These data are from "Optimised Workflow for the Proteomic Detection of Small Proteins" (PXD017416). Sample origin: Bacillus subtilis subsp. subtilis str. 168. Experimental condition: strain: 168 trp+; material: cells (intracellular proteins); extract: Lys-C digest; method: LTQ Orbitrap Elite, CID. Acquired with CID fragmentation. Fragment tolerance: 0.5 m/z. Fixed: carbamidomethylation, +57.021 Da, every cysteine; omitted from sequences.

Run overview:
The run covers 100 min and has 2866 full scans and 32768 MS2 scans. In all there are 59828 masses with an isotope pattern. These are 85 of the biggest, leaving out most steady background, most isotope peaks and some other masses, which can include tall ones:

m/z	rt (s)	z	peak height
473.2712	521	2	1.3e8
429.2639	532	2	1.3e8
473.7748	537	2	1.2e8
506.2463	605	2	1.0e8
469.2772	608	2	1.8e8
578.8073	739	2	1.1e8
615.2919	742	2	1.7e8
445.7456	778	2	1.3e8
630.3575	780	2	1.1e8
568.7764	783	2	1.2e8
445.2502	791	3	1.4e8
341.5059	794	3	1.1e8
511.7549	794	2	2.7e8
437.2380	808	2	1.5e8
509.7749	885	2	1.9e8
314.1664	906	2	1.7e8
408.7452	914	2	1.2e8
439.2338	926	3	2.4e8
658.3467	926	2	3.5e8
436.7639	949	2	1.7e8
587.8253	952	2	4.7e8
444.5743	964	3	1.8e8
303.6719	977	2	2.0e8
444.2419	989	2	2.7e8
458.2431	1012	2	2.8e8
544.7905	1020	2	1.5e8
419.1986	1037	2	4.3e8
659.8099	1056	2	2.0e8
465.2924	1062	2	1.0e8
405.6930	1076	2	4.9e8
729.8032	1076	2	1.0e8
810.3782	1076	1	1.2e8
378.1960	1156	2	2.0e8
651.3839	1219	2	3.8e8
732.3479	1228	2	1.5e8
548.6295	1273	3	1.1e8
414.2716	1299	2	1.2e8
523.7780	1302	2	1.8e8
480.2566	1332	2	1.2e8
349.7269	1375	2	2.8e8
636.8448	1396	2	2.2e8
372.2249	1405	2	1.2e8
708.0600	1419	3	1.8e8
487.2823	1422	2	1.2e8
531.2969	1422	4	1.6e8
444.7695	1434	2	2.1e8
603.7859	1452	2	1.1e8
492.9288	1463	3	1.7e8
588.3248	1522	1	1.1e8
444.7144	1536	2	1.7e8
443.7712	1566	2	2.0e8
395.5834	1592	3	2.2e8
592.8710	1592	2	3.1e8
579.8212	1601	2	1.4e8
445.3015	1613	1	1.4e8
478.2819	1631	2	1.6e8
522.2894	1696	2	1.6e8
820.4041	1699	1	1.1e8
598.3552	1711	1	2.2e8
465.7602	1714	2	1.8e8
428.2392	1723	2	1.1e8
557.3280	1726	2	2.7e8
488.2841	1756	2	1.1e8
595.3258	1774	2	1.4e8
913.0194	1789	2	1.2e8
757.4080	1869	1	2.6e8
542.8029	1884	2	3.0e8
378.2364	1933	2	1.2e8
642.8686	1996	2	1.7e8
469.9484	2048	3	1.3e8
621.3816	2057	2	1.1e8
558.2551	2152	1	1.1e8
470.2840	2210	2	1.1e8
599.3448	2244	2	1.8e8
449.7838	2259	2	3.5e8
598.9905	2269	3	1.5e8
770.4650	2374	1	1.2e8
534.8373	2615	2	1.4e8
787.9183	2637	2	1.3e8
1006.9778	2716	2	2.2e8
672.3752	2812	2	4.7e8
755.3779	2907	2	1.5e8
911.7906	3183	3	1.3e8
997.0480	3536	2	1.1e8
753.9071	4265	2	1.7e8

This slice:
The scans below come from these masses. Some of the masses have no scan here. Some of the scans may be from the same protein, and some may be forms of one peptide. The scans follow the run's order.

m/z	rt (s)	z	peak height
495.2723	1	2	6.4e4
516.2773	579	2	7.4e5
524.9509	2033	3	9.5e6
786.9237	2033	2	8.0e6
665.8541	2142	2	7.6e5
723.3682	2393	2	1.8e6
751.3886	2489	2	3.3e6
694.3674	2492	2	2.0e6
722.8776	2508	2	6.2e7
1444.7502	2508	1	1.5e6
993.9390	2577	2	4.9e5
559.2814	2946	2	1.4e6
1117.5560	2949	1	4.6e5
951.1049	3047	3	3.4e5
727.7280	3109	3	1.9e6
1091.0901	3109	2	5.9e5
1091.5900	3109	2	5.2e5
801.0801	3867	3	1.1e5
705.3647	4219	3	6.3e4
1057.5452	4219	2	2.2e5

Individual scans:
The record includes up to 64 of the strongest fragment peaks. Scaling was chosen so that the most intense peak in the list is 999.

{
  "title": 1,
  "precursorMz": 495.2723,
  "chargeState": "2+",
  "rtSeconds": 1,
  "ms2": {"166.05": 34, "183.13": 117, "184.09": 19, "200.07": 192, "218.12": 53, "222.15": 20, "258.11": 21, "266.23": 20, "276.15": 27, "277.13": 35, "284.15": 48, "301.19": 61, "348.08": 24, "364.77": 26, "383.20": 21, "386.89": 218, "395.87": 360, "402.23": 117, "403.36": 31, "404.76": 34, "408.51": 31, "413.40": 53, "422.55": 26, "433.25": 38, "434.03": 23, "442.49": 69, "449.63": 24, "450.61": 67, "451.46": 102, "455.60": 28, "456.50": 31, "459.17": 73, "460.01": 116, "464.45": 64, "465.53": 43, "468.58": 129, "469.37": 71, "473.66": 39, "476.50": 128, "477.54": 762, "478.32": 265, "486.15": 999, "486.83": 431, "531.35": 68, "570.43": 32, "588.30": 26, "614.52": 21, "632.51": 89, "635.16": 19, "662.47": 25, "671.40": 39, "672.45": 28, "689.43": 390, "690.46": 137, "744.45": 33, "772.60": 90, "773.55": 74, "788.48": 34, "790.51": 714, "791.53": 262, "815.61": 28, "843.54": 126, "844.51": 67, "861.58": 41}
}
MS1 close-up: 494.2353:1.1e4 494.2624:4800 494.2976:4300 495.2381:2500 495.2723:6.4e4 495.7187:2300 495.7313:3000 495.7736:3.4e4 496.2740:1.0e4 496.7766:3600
Interpretation: AQTGTERVK (0.99)
Fragment ions: [(183.13, "b2-17"), (200.07, "b2"), (284.15, "b3-17"), (301.19, "b3"), (386.89, "y7-18^2"), (395.87, "y7^2"), (402.23, "y3"), (403.36, "y3+i"), (459.17, "b5"), (460.01, "y8^2"), (486.15, "prec-18^2"), (531.35, "y4"), (588.30, "b6"), (632.51, "y5"), (671.40, "y6-18"), (689.43, "y6"), (690.46, "y6+i"), (744.45, "b7"), (772.60, "y7-18"), (790.51, "y7"), (791.53, "y7+i"), (843.54, "b8"), (844.51, "b8+i")]

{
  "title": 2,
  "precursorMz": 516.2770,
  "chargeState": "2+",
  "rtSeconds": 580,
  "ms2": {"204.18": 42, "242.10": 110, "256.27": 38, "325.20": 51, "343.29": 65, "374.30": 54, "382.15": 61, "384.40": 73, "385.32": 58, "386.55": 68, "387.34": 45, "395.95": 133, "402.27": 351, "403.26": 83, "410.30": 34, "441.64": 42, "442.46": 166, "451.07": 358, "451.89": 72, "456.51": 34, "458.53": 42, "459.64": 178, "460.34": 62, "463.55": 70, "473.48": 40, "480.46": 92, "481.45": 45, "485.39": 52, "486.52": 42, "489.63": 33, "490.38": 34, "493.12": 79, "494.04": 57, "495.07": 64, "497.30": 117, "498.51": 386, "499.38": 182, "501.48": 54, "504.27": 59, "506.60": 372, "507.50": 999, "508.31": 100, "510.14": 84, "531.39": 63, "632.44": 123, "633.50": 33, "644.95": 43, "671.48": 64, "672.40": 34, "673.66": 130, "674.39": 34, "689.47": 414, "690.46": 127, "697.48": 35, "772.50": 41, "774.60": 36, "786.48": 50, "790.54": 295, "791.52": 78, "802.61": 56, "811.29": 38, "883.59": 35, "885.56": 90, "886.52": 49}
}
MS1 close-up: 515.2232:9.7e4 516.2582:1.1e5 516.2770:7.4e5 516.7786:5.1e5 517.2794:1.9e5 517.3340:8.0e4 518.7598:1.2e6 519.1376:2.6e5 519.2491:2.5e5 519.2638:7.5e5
Relative to scan 1, the neutral mass is about 42.01 Da heavier. Recurring here: that scan's y3, y4, y5, y6, y7 and y7^2. Shifted by that mass: that scan's b2 to 242.10, b3 to 343.29, b7 to 786.48, b8 to 885.56.
Interpretation: (ac)-AQTGTERVK (0.99)
Fragment ions: [(242.10, "b2"), (325.20, "b3-18"), (343.29, "b3"), (382.15, "b4-18"), (384.40, "y3-18"), (395.95, "y7^2"), (402.27, "y3"), (403.26, "y3+i"), (507.50, "prec-18^2"), (531.39, "y4"), (632.44, "y5"), (633.50, "y5+i"), (671.48, "y6-18"), (689.47, "y6"), (690.46, "y6+i"), (772.50, "y7-18"), (786.48, "b7"), (790.54, "y7"), (791.52, "y7+i"), (885.56, "b8"), (886.52, "b8+i")]

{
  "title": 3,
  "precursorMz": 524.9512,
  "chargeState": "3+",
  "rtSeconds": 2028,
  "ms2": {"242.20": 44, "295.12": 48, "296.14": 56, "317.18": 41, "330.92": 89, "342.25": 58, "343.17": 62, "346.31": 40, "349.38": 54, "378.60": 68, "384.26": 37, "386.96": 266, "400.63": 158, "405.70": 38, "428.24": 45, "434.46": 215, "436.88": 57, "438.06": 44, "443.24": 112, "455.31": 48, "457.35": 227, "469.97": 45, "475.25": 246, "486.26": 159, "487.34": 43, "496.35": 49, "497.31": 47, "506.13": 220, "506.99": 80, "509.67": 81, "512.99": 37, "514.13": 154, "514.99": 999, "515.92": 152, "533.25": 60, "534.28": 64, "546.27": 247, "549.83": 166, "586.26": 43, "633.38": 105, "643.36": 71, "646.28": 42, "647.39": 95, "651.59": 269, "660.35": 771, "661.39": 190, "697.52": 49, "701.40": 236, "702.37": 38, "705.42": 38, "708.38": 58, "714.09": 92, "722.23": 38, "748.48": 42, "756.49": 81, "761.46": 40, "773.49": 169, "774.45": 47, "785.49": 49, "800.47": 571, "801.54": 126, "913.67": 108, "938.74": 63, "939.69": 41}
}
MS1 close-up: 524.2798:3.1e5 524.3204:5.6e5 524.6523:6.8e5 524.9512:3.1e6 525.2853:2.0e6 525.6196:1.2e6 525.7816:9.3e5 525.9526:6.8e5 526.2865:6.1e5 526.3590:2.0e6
Interpretation: KGGVIMDVINAEQAK (0.99)
Fragment ions: [(330.92, "y6^2"), (342.25, "b4"), (346.31, "y3"), (400.63, "b8^2"), (436.88, "y8^2"), (455.31, "b5"), (457.35, "b9^2 or y4-18"), (475.25, "y4"), (546.27, "y5"), (549.83, "b11^2"), (643.36, "y6-17"), (660.35, "y6"), (661.39, "y6+i"), (701.40, "b7"), (702.37, "b7+i"), (714.09, "b14^2 or y14-18^2"), (773.49, "y7"), (774.45, "y7+i"), (800.47, "b8"), (801.54, "b8+i"), (913.67, "b9")]

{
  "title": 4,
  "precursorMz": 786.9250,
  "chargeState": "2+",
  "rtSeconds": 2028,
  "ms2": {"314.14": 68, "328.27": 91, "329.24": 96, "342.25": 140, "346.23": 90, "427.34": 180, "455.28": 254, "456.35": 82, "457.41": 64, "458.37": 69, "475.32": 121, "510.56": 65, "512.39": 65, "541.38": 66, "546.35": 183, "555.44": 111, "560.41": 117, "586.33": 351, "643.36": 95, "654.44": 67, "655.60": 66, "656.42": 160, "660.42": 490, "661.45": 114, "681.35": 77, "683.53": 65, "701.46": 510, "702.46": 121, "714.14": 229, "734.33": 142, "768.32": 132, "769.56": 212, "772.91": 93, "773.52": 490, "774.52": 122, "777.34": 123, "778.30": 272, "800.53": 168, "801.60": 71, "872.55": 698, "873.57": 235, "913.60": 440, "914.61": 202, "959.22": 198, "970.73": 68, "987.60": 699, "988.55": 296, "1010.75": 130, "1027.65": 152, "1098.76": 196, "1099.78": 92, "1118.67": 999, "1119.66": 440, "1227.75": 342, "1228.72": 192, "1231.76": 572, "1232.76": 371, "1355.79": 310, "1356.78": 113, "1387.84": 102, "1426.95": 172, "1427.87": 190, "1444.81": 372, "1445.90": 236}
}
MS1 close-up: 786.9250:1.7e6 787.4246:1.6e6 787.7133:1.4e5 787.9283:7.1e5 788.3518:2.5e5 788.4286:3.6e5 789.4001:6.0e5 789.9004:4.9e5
The same neutral mass as scan 3, in a different charge state and at about the same time. Shared peaks include scan 3's b7, b8, b9, y3, y4, y5, y6 and y7.
Interpretation: KGGVIMDVINAEQAK (0.99)
Fragment ions: [(328.27, "y3-18"), (329.24, "y3-17"), (342.25, "b4"), (346.23, "y3"), (427.34, "a5"), (455.28, "b5"), (456.35, "b5+i"), (458.37, "y4-17"), (475.32, "y4"), (546.35, "y5"), (586.33, "b6"), (643.36, "y6-17"), (660.42, "y6"), (661.45, "y6+i"), (683.53, "b7-18"), (701.46, "b7"), (702.46, "b7+i"), (714.14, "b14^2 or y14-18^2"), (773.52, "y7"), (774.52, "y7+i"), (778.30, "prec-18^2"), (800.53, "b8"), (801.60, "b8+i"), (872.55, "y8"), (873.57, "y8+i"), (913.60, "b9"), (914.61, "b9+i"), (987.60, "y9"), (988.55, "y9+i"), (1027.65, "b10"), (1098.76, "b11"), (1099.78, "b11+i"), (1118.67, "y10"), (1119.66, "y10+i"), (1227.75, "b12"), (1228.72, "b12+i"), (1231.76, "y11"), (1232.76, "y11+i"), (1355.79, "b13"), (1356.78, "b13+i"), (1387.84, "y13"), (1427.87, "y14-17"), (1444.81, "y14"), (1445.90, "y14+i")]

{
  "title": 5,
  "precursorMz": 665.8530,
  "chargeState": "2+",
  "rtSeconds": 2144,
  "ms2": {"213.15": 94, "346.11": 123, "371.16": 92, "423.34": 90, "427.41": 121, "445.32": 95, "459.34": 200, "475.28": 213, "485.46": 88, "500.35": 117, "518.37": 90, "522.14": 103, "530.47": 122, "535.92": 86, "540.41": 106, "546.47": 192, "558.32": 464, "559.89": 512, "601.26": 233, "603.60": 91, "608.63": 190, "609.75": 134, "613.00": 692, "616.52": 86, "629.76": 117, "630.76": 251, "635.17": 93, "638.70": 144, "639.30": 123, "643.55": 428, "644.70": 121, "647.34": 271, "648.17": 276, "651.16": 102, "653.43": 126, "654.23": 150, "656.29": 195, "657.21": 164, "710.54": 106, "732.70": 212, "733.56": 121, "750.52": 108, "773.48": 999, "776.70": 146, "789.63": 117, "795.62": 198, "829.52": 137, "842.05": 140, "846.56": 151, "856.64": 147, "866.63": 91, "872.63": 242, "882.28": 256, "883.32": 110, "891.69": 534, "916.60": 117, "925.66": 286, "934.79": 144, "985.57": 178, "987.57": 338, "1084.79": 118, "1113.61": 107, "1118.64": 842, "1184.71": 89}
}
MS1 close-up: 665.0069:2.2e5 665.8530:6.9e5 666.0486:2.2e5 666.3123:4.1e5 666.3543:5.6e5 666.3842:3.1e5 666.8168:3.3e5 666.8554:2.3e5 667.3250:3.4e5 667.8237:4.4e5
Against scan 3, the neutral mass is about 242.14 Da lighter. The peaks in common include that scan's y4, y5 and y7. Moved by the same mass: that scan's b5 to 213.15 (b2 here), b7 to 459.34 (b4 here), b8 to 558.32 (b5 here).
Interpretation: VIMDVINAEQAK (0.99)
Fragment ions: [(213.15, "b2"), (459.34, "b4"), (475.28, "y4"), (540.41, "b5-18"), (546.47, "y5"), (558.32, "b5"), (559.89, "y10^2"), (616.52, "y11^2"), (653.43, "b6-18"), (773.48, "y7"), (856.64, "b8"), (872.63, "y8"), (985.57, "b9"), (987.57, "y9"), (1113.61, "b10"), (1118.64, "y10"), (1184.71, "b11")]

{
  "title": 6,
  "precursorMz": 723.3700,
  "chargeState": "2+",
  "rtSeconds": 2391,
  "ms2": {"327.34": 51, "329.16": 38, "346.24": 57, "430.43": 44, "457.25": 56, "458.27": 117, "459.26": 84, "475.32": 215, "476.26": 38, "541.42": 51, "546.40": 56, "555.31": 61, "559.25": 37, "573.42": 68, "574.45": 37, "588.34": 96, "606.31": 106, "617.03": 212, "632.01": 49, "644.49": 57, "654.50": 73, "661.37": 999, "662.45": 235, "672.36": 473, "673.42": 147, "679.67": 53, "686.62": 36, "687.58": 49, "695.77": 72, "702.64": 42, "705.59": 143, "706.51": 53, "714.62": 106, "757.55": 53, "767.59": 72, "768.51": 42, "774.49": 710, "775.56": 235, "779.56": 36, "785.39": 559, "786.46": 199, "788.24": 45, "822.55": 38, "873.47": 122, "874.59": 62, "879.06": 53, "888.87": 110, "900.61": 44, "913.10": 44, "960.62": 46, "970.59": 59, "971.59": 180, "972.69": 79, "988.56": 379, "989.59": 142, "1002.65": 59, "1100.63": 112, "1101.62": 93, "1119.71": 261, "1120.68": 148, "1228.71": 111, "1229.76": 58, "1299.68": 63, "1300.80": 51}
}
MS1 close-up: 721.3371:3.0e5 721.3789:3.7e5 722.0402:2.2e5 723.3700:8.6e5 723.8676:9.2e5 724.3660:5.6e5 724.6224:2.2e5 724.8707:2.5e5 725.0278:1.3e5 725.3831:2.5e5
Relative to scan 5, this peptide measures about 115.03 Da heavier. Recurring here: scan 5's y4 and y5. Shifted by that mass, divided by the ion's charge: scan 5's b8 to 971.59 (b10 here), b9 to 1100.63 (b11 here), b10 to 1228.71 (b12 here), b11 to 1299.68 (b13 here), y10^2 to 617.03 (y11^2 here).
Interpretation: GGVIMDVIN(deam)AEQAK (0.99)
Fragment ions: [(327.34, "b4"), (329.16, "y3-17"), (346.24, "y3"), (430.43, "a5"), (457.25, "y4-18"), (458.27, "b5"), (475.32, "y4"), (476.26, "y4+i"), (546.40, "y5"), (555.31, "b6-18"), (573.42, "b6"), (617.03, "y11^2"), (654.50, "b7-18"), (661.37, "y6"), (662.45, "y6+i"), (672.36, "b7"), (673.42, "b7+i"), (714.62, "prec-18^2"), (767.59, "b8-18"), (768.51, "b8-18+i"), (774.49, "y7"), (775.56, "y7+i"), (785.39, "b8"), (786.46, "b8+i"), (873.47, "y8"), (874.59, "y8+i"), (900.61, "b9"), (970.59, "y9-18"), (971.59, "b10"), (972.69, "b10+i"), (988.56, "y9"), (989.59, "y9+i"), (1100.63, "b11"), (1119.71, "y10"), (1120.68, "y10+i"), (1228.71, "b12"), (1229.76, "b12+i"), (1299.68, "b13"), (1300.80, "b13+i")]

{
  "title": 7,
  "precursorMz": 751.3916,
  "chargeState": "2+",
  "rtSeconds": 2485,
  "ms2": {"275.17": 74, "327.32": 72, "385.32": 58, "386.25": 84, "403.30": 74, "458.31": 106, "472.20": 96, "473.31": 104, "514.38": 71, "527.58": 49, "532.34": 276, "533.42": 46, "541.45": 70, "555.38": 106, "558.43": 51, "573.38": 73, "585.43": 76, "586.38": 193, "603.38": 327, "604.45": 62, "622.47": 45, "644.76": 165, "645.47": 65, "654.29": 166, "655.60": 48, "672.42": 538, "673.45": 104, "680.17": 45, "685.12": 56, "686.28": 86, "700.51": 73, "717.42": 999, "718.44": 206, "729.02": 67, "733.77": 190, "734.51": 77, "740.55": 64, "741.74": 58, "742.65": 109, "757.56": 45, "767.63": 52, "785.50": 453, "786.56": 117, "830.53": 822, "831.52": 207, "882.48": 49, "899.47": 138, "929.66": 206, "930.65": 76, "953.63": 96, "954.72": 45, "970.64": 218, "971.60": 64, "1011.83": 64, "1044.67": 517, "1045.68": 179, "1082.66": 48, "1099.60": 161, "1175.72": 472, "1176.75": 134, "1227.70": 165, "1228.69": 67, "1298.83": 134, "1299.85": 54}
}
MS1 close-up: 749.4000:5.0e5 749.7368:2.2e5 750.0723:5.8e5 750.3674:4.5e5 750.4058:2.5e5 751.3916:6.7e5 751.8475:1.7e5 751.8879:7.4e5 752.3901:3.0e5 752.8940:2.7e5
Interpretation: unidentified

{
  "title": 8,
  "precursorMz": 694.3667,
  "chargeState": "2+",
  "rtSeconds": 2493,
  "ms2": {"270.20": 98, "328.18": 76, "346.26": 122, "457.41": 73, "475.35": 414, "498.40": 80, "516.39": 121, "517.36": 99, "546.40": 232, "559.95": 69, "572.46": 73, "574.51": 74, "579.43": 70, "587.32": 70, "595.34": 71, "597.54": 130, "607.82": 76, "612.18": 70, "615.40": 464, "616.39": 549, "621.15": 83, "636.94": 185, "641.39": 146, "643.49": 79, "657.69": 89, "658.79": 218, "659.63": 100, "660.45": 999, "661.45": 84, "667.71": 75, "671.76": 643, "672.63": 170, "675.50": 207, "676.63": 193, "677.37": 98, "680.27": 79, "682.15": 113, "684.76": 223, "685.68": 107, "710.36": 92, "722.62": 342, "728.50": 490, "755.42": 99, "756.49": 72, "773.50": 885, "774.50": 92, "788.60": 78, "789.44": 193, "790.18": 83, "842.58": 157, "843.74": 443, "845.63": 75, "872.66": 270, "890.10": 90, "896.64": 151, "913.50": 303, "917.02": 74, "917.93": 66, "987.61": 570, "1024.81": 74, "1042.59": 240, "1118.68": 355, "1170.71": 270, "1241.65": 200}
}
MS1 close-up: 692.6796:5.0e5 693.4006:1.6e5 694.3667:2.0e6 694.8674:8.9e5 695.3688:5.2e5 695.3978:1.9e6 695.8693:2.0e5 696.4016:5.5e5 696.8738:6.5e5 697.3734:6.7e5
Against scan 5, the neutral mass is about 57.03 Da heavier. Recurring here: that scan's y4, y5, y7, y8, y9, y10, y10^2 and y11^2. Moved by the same mass: scan 5's b2 to 270.20 (b3 here), b4 to 516.39 (b5 here), b5 to 615.40 (b6 here), b8 to 913.50 (b9 here), b9 to 1042.59 (b10 here).
Interpretation: GVIMDVINAEQAK (0.99)
Fragment ions: [(270.20, "b3"), (346.26, "y3"), (457.41, "y4-18"), (475.35, "y4"), (498.40, "b5-18"), (516.39, "b5"), (546.40, "y5"), (559.95, "y10^2"), (587.32, "a6"), (615.40, "b6"), (616.39, "y11^2"), (643.49, "y6-17"), (660.45, "y6"), (661.45, "y6+i"), (728.50, "b7"), (773.50, "y7"), (774.50, "y7+i"), (842.58, "b8"), (872.66, "y8"), (896.64, "b9-17"), (913.50, "b9"), (987.61, "y9"), (1042.59, "b10"), (1118.68, "y10"), (1170.71, "b11"), (1241.65, "b12")]

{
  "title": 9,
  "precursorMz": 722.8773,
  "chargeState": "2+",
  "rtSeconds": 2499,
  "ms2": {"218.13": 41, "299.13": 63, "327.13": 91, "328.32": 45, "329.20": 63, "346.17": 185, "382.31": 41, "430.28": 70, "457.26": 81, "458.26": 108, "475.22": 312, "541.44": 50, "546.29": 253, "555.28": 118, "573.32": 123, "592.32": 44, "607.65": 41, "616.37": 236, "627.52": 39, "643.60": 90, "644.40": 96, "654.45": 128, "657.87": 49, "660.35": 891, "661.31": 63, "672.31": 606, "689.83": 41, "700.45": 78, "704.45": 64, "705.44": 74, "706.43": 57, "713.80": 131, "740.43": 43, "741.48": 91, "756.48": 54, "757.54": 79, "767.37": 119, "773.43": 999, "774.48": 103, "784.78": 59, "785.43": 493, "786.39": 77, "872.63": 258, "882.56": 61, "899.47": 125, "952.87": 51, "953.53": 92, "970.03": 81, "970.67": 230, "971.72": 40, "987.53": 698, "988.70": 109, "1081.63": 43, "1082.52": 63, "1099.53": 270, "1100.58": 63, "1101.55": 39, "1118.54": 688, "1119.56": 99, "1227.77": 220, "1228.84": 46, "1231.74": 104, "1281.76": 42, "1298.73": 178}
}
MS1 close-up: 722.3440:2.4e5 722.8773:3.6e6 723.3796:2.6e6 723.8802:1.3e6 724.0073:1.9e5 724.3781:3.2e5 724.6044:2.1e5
Compared with scan 6, this peptide measures about 0.99 Da lighter. Recurring here: scan 6's b4, b5, b6, b7, b8, y3, y4 and y5.
Interpretation: GGVIMDVINAEQAK (0.99)
Fragment ions: [(218.13, "y2"), (299.13, "a4"), (327.13, "b4"), (329.20, "y3-17"), (346.17, "y3"), (430.28, "a5"), (457.26, "y4-18"), (458.26, "b5"), (475.22, "y4"), (546.29, "y5"), (555.28, "b6-18"), (573.32, "b6"), (616.37, "y11^2"), (644.40, "a7"), (660.35, "y6"), (661.31, "y6+i"), (672.31, "b7"), (713.80, "prec-18^2"), (756.48, "y7-17"), (757.54, "a8"), (767.37, "b8-18"), (773.43, "y7"), (774.48, "y7+i"), (785.43, "b8"), (786.39, "b8+i"), (872.63, "y8"), (882.56, "b9-17"), (899.47, "b9"), (953.53, "b10-17"), (987.53, "y9"), (988.70, "y9+i"), (1081.63, "b11-18"), (1082.52, "b11-17"), (1099.53, "b11"), (1118.54, "y10"), (1119.56, "y10+i"), (1231.74, "y11"), (1281.76, "b13-17"), (1298.73, "b13")]

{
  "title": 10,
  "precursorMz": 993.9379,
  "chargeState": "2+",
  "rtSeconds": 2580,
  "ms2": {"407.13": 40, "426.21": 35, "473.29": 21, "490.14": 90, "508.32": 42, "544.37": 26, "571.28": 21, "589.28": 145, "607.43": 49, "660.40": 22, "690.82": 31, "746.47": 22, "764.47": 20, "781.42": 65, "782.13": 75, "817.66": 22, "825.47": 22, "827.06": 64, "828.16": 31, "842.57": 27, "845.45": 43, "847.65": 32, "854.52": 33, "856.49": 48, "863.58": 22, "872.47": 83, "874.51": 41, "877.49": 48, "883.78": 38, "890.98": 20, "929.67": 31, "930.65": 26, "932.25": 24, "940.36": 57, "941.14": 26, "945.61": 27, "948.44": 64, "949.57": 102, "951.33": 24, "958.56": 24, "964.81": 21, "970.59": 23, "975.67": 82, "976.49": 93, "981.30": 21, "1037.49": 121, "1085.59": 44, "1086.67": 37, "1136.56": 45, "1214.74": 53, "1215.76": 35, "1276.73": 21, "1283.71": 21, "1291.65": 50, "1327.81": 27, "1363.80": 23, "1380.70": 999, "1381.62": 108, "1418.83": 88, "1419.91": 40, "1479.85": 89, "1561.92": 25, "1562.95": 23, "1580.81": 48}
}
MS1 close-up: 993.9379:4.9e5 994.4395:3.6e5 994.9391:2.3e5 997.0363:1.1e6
Interpretation: NEYTVPFVCGCRDLGEA (0.99)
Fragment ions: [(407.13, "b3"), (490.14, "b4-18"), (508.32, "b4"), (589.28, "b5-18"), (607.43, "b5"), (660.40, "y6"), (872.47, "y15^2"), (877.49, "y8"), (949.57, "b16^2"), (1037.49, "y9"), (1136.56, "y10"), (1283.71, "y11"), (1380.70, "y12"), (1381.62, "y12+i"), (1479.85, "y13")]

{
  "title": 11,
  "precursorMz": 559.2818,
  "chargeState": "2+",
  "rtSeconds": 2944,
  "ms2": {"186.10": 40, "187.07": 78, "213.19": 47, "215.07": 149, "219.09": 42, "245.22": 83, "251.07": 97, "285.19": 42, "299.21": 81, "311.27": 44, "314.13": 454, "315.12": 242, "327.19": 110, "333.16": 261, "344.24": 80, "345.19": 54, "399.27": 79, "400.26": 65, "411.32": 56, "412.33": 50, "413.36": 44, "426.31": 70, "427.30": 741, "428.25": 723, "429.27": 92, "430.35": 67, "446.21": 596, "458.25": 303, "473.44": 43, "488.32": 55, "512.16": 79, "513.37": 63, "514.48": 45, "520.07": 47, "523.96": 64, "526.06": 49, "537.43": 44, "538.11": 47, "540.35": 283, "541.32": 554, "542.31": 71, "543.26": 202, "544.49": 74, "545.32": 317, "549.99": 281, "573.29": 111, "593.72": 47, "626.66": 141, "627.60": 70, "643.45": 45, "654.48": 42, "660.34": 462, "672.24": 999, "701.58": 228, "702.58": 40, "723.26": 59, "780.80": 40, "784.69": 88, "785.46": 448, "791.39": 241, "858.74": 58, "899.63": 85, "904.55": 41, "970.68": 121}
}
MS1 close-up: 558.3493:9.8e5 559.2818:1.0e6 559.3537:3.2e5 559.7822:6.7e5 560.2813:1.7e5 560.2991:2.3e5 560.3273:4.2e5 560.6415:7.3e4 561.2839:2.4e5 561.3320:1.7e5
Relative to scan 9, this peptide measures about 327.19 Da lighter. Shared peaks include scan 9's b4, b5, b6, b7 and b8. Shifted by that mass: scan 9's y5 to 219.09 (y2 here), y6 to 333.16 (y3 here), y7 to 446.21 (y4 here), y8 to 545.32 (y5 here), y9 to 660.34 (y6 here).
Interpretation: GGVIMDVINAE (0.99)
Fragment ions: [(186.10, "a3"), (219.09, "y2"), (299.21, "a4"), (327.19, "b4"), (333.16, "y3"), (446.21, "y4"), (458.25, "b5"), (545.32, "y5"), (573.29, "b6"), (654.48, "b7-18"), (660.34, "y6"), (672.24, "b7"), (785.46, "b8"), (791.39, "y7"), (904.55, "y8")]

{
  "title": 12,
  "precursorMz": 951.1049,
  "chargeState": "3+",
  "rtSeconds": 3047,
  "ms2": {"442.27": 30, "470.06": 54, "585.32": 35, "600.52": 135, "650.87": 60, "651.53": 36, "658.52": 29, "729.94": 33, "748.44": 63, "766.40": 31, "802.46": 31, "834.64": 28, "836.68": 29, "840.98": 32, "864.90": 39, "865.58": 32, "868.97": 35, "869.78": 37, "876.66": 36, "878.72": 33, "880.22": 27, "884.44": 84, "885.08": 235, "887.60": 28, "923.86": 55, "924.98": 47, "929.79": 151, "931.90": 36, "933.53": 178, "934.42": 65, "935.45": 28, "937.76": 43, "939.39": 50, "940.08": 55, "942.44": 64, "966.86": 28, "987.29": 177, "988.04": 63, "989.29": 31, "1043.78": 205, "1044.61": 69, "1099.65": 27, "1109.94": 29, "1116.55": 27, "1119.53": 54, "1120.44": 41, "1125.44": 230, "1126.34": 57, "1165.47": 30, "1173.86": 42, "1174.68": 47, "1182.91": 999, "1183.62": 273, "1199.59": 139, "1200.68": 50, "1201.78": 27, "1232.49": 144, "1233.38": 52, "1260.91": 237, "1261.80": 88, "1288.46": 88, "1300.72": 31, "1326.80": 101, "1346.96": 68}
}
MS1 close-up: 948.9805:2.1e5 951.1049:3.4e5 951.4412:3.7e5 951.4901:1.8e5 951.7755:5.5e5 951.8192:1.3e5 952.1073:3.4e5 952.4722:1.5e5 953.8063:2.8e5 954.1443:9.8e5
Interpretation: EAMGVDYIDESEVLTPADEEFHLNK (0.90)
Fragment ions: [(585.32, "b6-18"), (600.52, "y10^2"), (766.40, "b7"), (864.90, "y15^2"), (884.44, "y23^3"), (929.79, "y16^2"), (987.29, "y17^2"), (1043.78, "y18^2"), (1125.44, "y19^2"), (1182.91, "y20^2"), (1199.59, "y10"), (1200.68, "y10+i"), (1232.49, "y21^2"), (1260.91, "y22^2"), (1300.72, "y11")]

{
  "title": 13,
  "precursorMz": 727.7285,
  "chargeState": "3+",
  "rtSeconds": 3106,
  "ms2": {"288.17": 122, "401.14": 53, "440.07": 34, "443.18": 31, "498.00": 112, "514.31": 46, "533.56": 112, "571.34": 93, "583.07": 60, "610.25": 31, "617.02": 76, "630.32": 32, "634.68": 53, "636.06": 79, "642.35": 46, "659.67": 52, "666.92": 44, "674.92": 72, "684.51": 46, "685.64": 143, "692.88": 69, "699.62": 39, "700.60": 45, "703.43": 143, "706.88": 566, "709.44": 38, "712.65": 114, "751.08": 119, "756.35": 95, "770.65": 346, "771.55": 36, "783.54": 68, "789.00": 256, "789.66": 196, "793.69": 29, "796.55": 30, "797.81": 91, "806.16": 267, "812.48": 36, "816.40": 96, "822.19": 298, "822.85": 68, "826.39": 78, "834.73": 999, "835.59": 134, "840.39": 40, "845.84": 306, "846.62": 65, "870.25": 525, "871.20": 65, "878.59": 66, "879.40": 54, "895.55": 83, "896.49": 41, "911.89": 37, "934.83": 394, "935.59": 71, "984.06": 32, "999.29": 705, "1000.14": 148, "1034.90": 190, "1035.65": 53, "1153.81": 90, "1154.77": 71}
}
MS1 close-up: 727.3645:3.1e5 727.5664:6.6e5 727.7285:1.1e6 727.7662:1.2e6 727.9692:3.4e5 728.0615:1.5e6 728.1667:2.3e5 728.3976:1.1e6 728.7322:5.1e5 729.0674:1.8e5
Interpretation: IAEEAGAVAVMALERVPADIR (0.99)
Fragment ions: [(288.17, "y2"), (443.18, "b4"), (514.31, "b5"), (571.34, "y5 or b6"), (636.06, "y11^2"), (642.35, "b7"), (685.64, "y12^2"), (756.35, "b15^2"), (770.65, "y14^2"), (806.16, "y15^2 or b16^2"), (812.48, "b9"), (826.39, "y7"), (834.73, "y16^2"), (845.84, "b17-18^2 or b17-17^2"), (870.25, "y17^2"), (934.83, "y18^2"), (999.29, "y19^2"), (1034.90, "y20^2")]

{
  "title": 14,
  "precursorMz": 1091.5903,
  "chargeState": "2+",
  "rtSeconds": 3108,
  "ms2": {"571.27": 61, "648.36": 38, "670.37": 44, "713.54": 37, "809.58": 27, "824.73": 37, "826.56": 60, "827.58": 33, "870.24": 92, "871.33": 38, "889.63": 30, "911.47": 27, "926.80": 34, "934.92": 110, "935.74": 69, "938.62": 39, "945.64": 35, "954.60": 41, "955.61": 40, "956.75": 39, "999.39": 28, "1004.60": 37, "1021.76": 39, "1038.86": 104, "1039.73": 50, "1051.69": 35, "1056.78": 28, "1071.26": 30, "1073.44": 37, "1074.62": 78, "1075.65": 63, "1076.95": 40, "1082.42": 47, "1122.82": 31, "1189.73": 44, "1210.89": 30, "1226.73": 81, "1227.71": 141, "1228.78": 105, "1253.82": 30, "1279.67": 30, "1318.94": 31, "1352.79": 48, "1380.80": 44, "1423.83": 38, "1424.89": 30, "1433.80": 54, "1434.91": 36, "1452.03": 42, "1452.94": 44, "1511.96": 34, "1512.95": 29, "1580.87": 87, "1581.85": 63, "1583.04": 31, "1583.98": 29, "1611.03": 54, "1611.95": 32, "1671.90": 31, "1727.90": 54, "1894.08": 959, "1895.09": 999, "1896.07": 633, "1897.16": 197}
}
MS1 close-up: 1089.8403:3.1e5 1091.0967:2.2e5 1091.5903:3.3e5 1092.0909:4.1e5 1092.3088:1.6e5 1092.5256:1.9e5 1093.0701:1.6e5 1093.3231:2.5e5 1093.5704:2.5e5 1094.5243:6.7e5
Interpretation: IAEEAGAVAVMALERVPADIR as its M+1 isotope (0.99)
Fragment ions: [(670.37, "y6"), (713.54, "a8"), (809.58, "y7-17"), (826.56, "y7"), (827.58, "y7+i"), (870.24, "y17^2"), (911.47, "b10"), (934.92, "y18^2"), (938.62, "y8-17"), (1051.69, "y9-17"), (1122.82, "y10-17"), (1226.73, "b13"), (1253.82, "y11-17"), (1352.79, "y12-17"), (1423.83, "y13-17"), (1424.89, "y13-17+i"), (1511.96, "b15"), (1512.95, "b15+i"), (1894.08, "b19"), (1895.09, "b19+i")]

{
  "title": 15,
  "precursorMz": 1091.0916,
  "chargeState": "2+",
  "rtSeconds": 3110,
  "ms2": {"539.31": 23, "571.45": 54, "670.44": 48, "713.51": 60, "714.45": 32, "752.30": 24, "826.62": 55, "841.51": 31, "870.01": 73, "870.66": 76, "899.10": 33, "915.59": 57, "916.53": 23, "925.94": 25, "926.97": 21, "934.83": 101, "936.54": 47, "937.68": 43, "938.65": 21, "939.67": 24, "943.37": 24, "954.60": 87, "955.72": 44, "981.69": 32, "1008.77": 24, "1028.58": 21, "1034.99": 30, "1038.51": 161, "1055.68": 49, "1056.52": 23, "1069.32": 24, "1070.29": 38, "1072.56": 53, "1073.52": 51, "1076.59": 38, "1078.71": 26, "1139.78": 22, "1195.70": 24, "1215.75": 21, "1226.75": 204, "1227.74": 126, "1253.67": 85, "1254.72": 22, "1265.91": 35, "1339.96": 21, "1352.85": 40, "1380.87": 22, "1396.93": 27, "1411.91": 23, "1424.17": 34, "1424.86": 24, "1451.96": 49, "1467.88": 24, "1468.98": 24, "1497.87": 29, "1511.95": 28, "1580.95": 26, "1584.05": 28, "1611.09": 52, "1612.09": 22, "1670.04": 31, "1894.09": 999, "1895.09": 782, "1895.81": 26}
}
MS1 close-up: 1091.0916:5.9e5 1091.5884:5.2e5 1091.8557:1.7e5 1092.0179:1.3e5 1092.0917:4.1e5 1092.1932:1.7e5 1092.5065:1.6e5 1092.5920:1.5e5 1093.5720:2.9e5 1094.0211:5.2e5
Interpretation: IAEEAGAVAVMALERVPADIR (0.98)
Fragment ions: [(670.44, "y6"), (713.51, "a8"), (826.62, "y7"), (934.83, "y18^2"), (1139.78, "y10"), (1226.75, "b13"), (1227.74, "b13+i"), (1253.67, "y11-17"), (1254.72, "y11-17+i"), (1352.85, "y12-17"), (1511.95, "b15"), (1894.09, "b19"), (1895.09, "b19+i")]

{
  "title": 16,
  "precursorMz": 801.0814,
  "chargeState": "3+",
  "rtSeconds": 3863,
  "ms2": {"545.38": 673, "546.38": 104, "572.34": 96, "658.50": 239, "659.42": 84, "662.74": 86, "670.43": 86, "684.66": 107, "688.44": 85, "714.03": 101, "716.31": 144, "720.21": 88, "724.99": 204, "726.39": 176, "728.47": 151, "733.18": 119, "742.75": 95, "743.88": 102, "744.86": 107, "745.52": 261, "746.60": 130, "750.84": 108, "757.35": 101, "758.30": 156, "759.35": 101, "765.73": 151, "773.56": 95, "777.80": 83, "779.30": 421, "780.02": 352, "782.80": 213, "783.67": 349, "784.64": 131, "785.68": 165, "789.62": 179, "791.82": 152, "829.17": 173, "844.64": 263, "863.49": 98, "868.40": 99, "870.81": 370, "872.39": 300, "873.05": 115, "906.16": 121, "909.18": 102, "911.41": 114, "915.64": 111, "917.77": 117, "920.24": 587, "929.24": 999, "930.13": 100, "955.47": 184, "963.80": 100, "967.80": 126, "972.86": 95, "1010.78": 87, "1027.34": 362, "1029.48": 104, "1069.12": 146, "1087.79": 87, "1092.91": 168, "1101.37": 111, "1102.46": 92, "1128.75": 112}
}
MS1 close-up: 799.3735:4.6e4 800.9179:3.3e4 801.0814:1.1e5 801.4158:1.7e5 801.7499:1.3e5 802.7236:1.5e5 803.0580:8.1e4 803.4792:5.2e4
Interpretation: RMADPTIVEEVMNAVSIPVMAK (0.90)
Fragment ions: [(545.38, "y5"), (546.38, "y5+i"), (658.50, "y6"), (659.42, "y6+i"), (728.47, "y7-17"), (745.52, "y7"), (746.60, "y7+i"), (779.30, "b14^2"), (829.17, "b15^2"), (844.64, "y8"), (872.39, "b16^2"), (915.64, "y9"), (920.24, "b17-18^2"), (929.24, "b17^2"), (1027.34, "b19^2"), (1092.91, "b20^2")]

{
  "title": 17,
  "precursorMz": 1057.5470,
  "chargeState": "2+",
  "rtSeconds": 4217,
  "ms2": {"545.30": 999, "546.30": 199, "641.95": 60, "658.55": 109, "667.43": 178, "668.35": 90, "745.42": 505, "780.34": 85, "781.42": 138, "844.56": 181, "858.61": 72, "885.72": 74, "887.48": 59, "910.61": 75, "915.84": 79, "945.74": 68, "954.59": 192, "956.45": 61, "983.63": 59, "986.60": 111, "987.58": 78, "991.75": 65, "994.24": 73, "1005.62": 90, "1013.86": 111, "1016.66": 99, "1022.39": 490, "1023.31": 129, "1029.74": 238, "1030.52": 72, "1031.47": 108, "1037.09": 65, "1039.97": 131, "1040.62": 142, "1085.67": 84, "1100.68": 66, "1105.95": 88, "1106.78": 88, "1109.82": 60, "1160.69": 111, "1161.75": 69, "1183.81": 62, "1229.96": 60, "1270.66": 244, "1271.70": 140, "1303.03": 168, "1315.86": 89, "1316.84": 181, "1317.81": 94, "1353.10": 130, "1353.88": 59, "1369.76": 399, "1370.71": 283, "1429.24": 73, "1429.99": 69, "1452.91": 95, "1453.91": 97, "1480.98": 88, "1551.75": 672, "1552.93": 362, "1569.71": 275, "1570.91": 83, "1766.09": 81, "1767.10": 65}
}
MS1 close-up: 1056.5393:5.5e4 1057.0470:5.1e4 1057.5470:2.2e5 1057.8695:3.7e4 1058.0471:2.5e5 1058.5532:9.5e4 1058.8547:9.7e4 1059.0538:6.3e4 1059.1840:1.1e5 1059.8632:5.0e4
Against scan 16, this peptide measures about 287.14 Da lighter. The peaks in common include scan 16's y5, y6, y7 and y8.
Interpretation: ADPTIVEEVMNAVSIPVMAK (0.90)
Fragment ions: [(545.30, "y5"), (546.30, "y5+i"), (658.55, "y6"), (745.42, "y7"), (844.56, "y8"), (954.59, "b9"), (1022.39, "y19^2"), (1029.74, "y10"), (1085.67, "b10"), (1160.69, "y11"), (1161.75, "y11+i"), (1270.66, "b12"), (1271.70, "b12+i"), (1369.76, "b13"), (1370.71, "b13+i"), (1551.75, "b15-18"), (1552.93, "b15-18+i"), (1569.71, "b15"), (1570.91, "b15+i"), (1766.09, "b17"), (1767.10, "b17+i")]

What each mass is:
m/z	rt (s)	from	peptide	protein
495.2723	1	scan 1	AQTGTERVK	pdxS
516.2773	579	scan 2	(ac)-AQTGTERVK	pdxS
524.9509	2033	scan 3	KGGVIMDVINAEQAK	pdxS
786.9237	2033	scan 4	KGGVIMDVINAEQAK	pdxS
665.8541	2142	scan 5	VIMDVINAEQAK	pdxS
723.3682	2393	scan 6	GGVIMDVIN(deam)AEQAK	pdxS
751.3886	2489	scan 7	no label	-
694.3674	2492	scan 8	GVIMDVINAEQAK	pdxS
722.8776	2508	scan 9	GGVIMDVINAEQAK	pdxS
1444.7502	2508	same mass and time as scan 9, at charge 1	GGVIMDVINAEQAK	pdxS
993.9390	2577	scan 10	NEYTVPFVCGCRDLGEA	pdxS
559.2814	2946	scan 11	GGVIMDVINAE	pdxS
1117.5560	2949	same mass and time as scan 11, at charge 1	GGVIMDVINAE	pdxS
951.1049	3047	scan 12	EAMGVDYIDESEVLTPADEEFHLNK	pdxS
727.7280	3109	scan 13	IAEEAGAVAVMALERVPADIR	pdxS
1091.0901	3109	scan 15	IAEEAGAVAVMALERVPADIR	pdxS
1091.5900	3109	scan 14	IAEEAGAVAVMALERVPADIR as its M+1 isotope	pdxS
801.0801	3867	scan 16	RMADPTIVEEVMNAVSIPVMAK	pdxS
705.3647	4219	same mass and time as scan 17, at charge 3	ADPTIVEEVMNAVSIPVMAK	pdxS
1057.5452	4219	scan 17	ADPTIVEEVMNAVSIPVMAK	pdxS

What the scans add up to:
- Scans 1, 2, 3, 4, 5, 6, 8, 9, 10, 11, 12, 13, 14, 15, 16 and 17: 11 peptides of Pyridoxal 5'-phosphate synthase subunit PdxS (pdxS, P37527). These scans cover residues 2-10, 18-53, 60-81 and 94-135 of its 294 residues.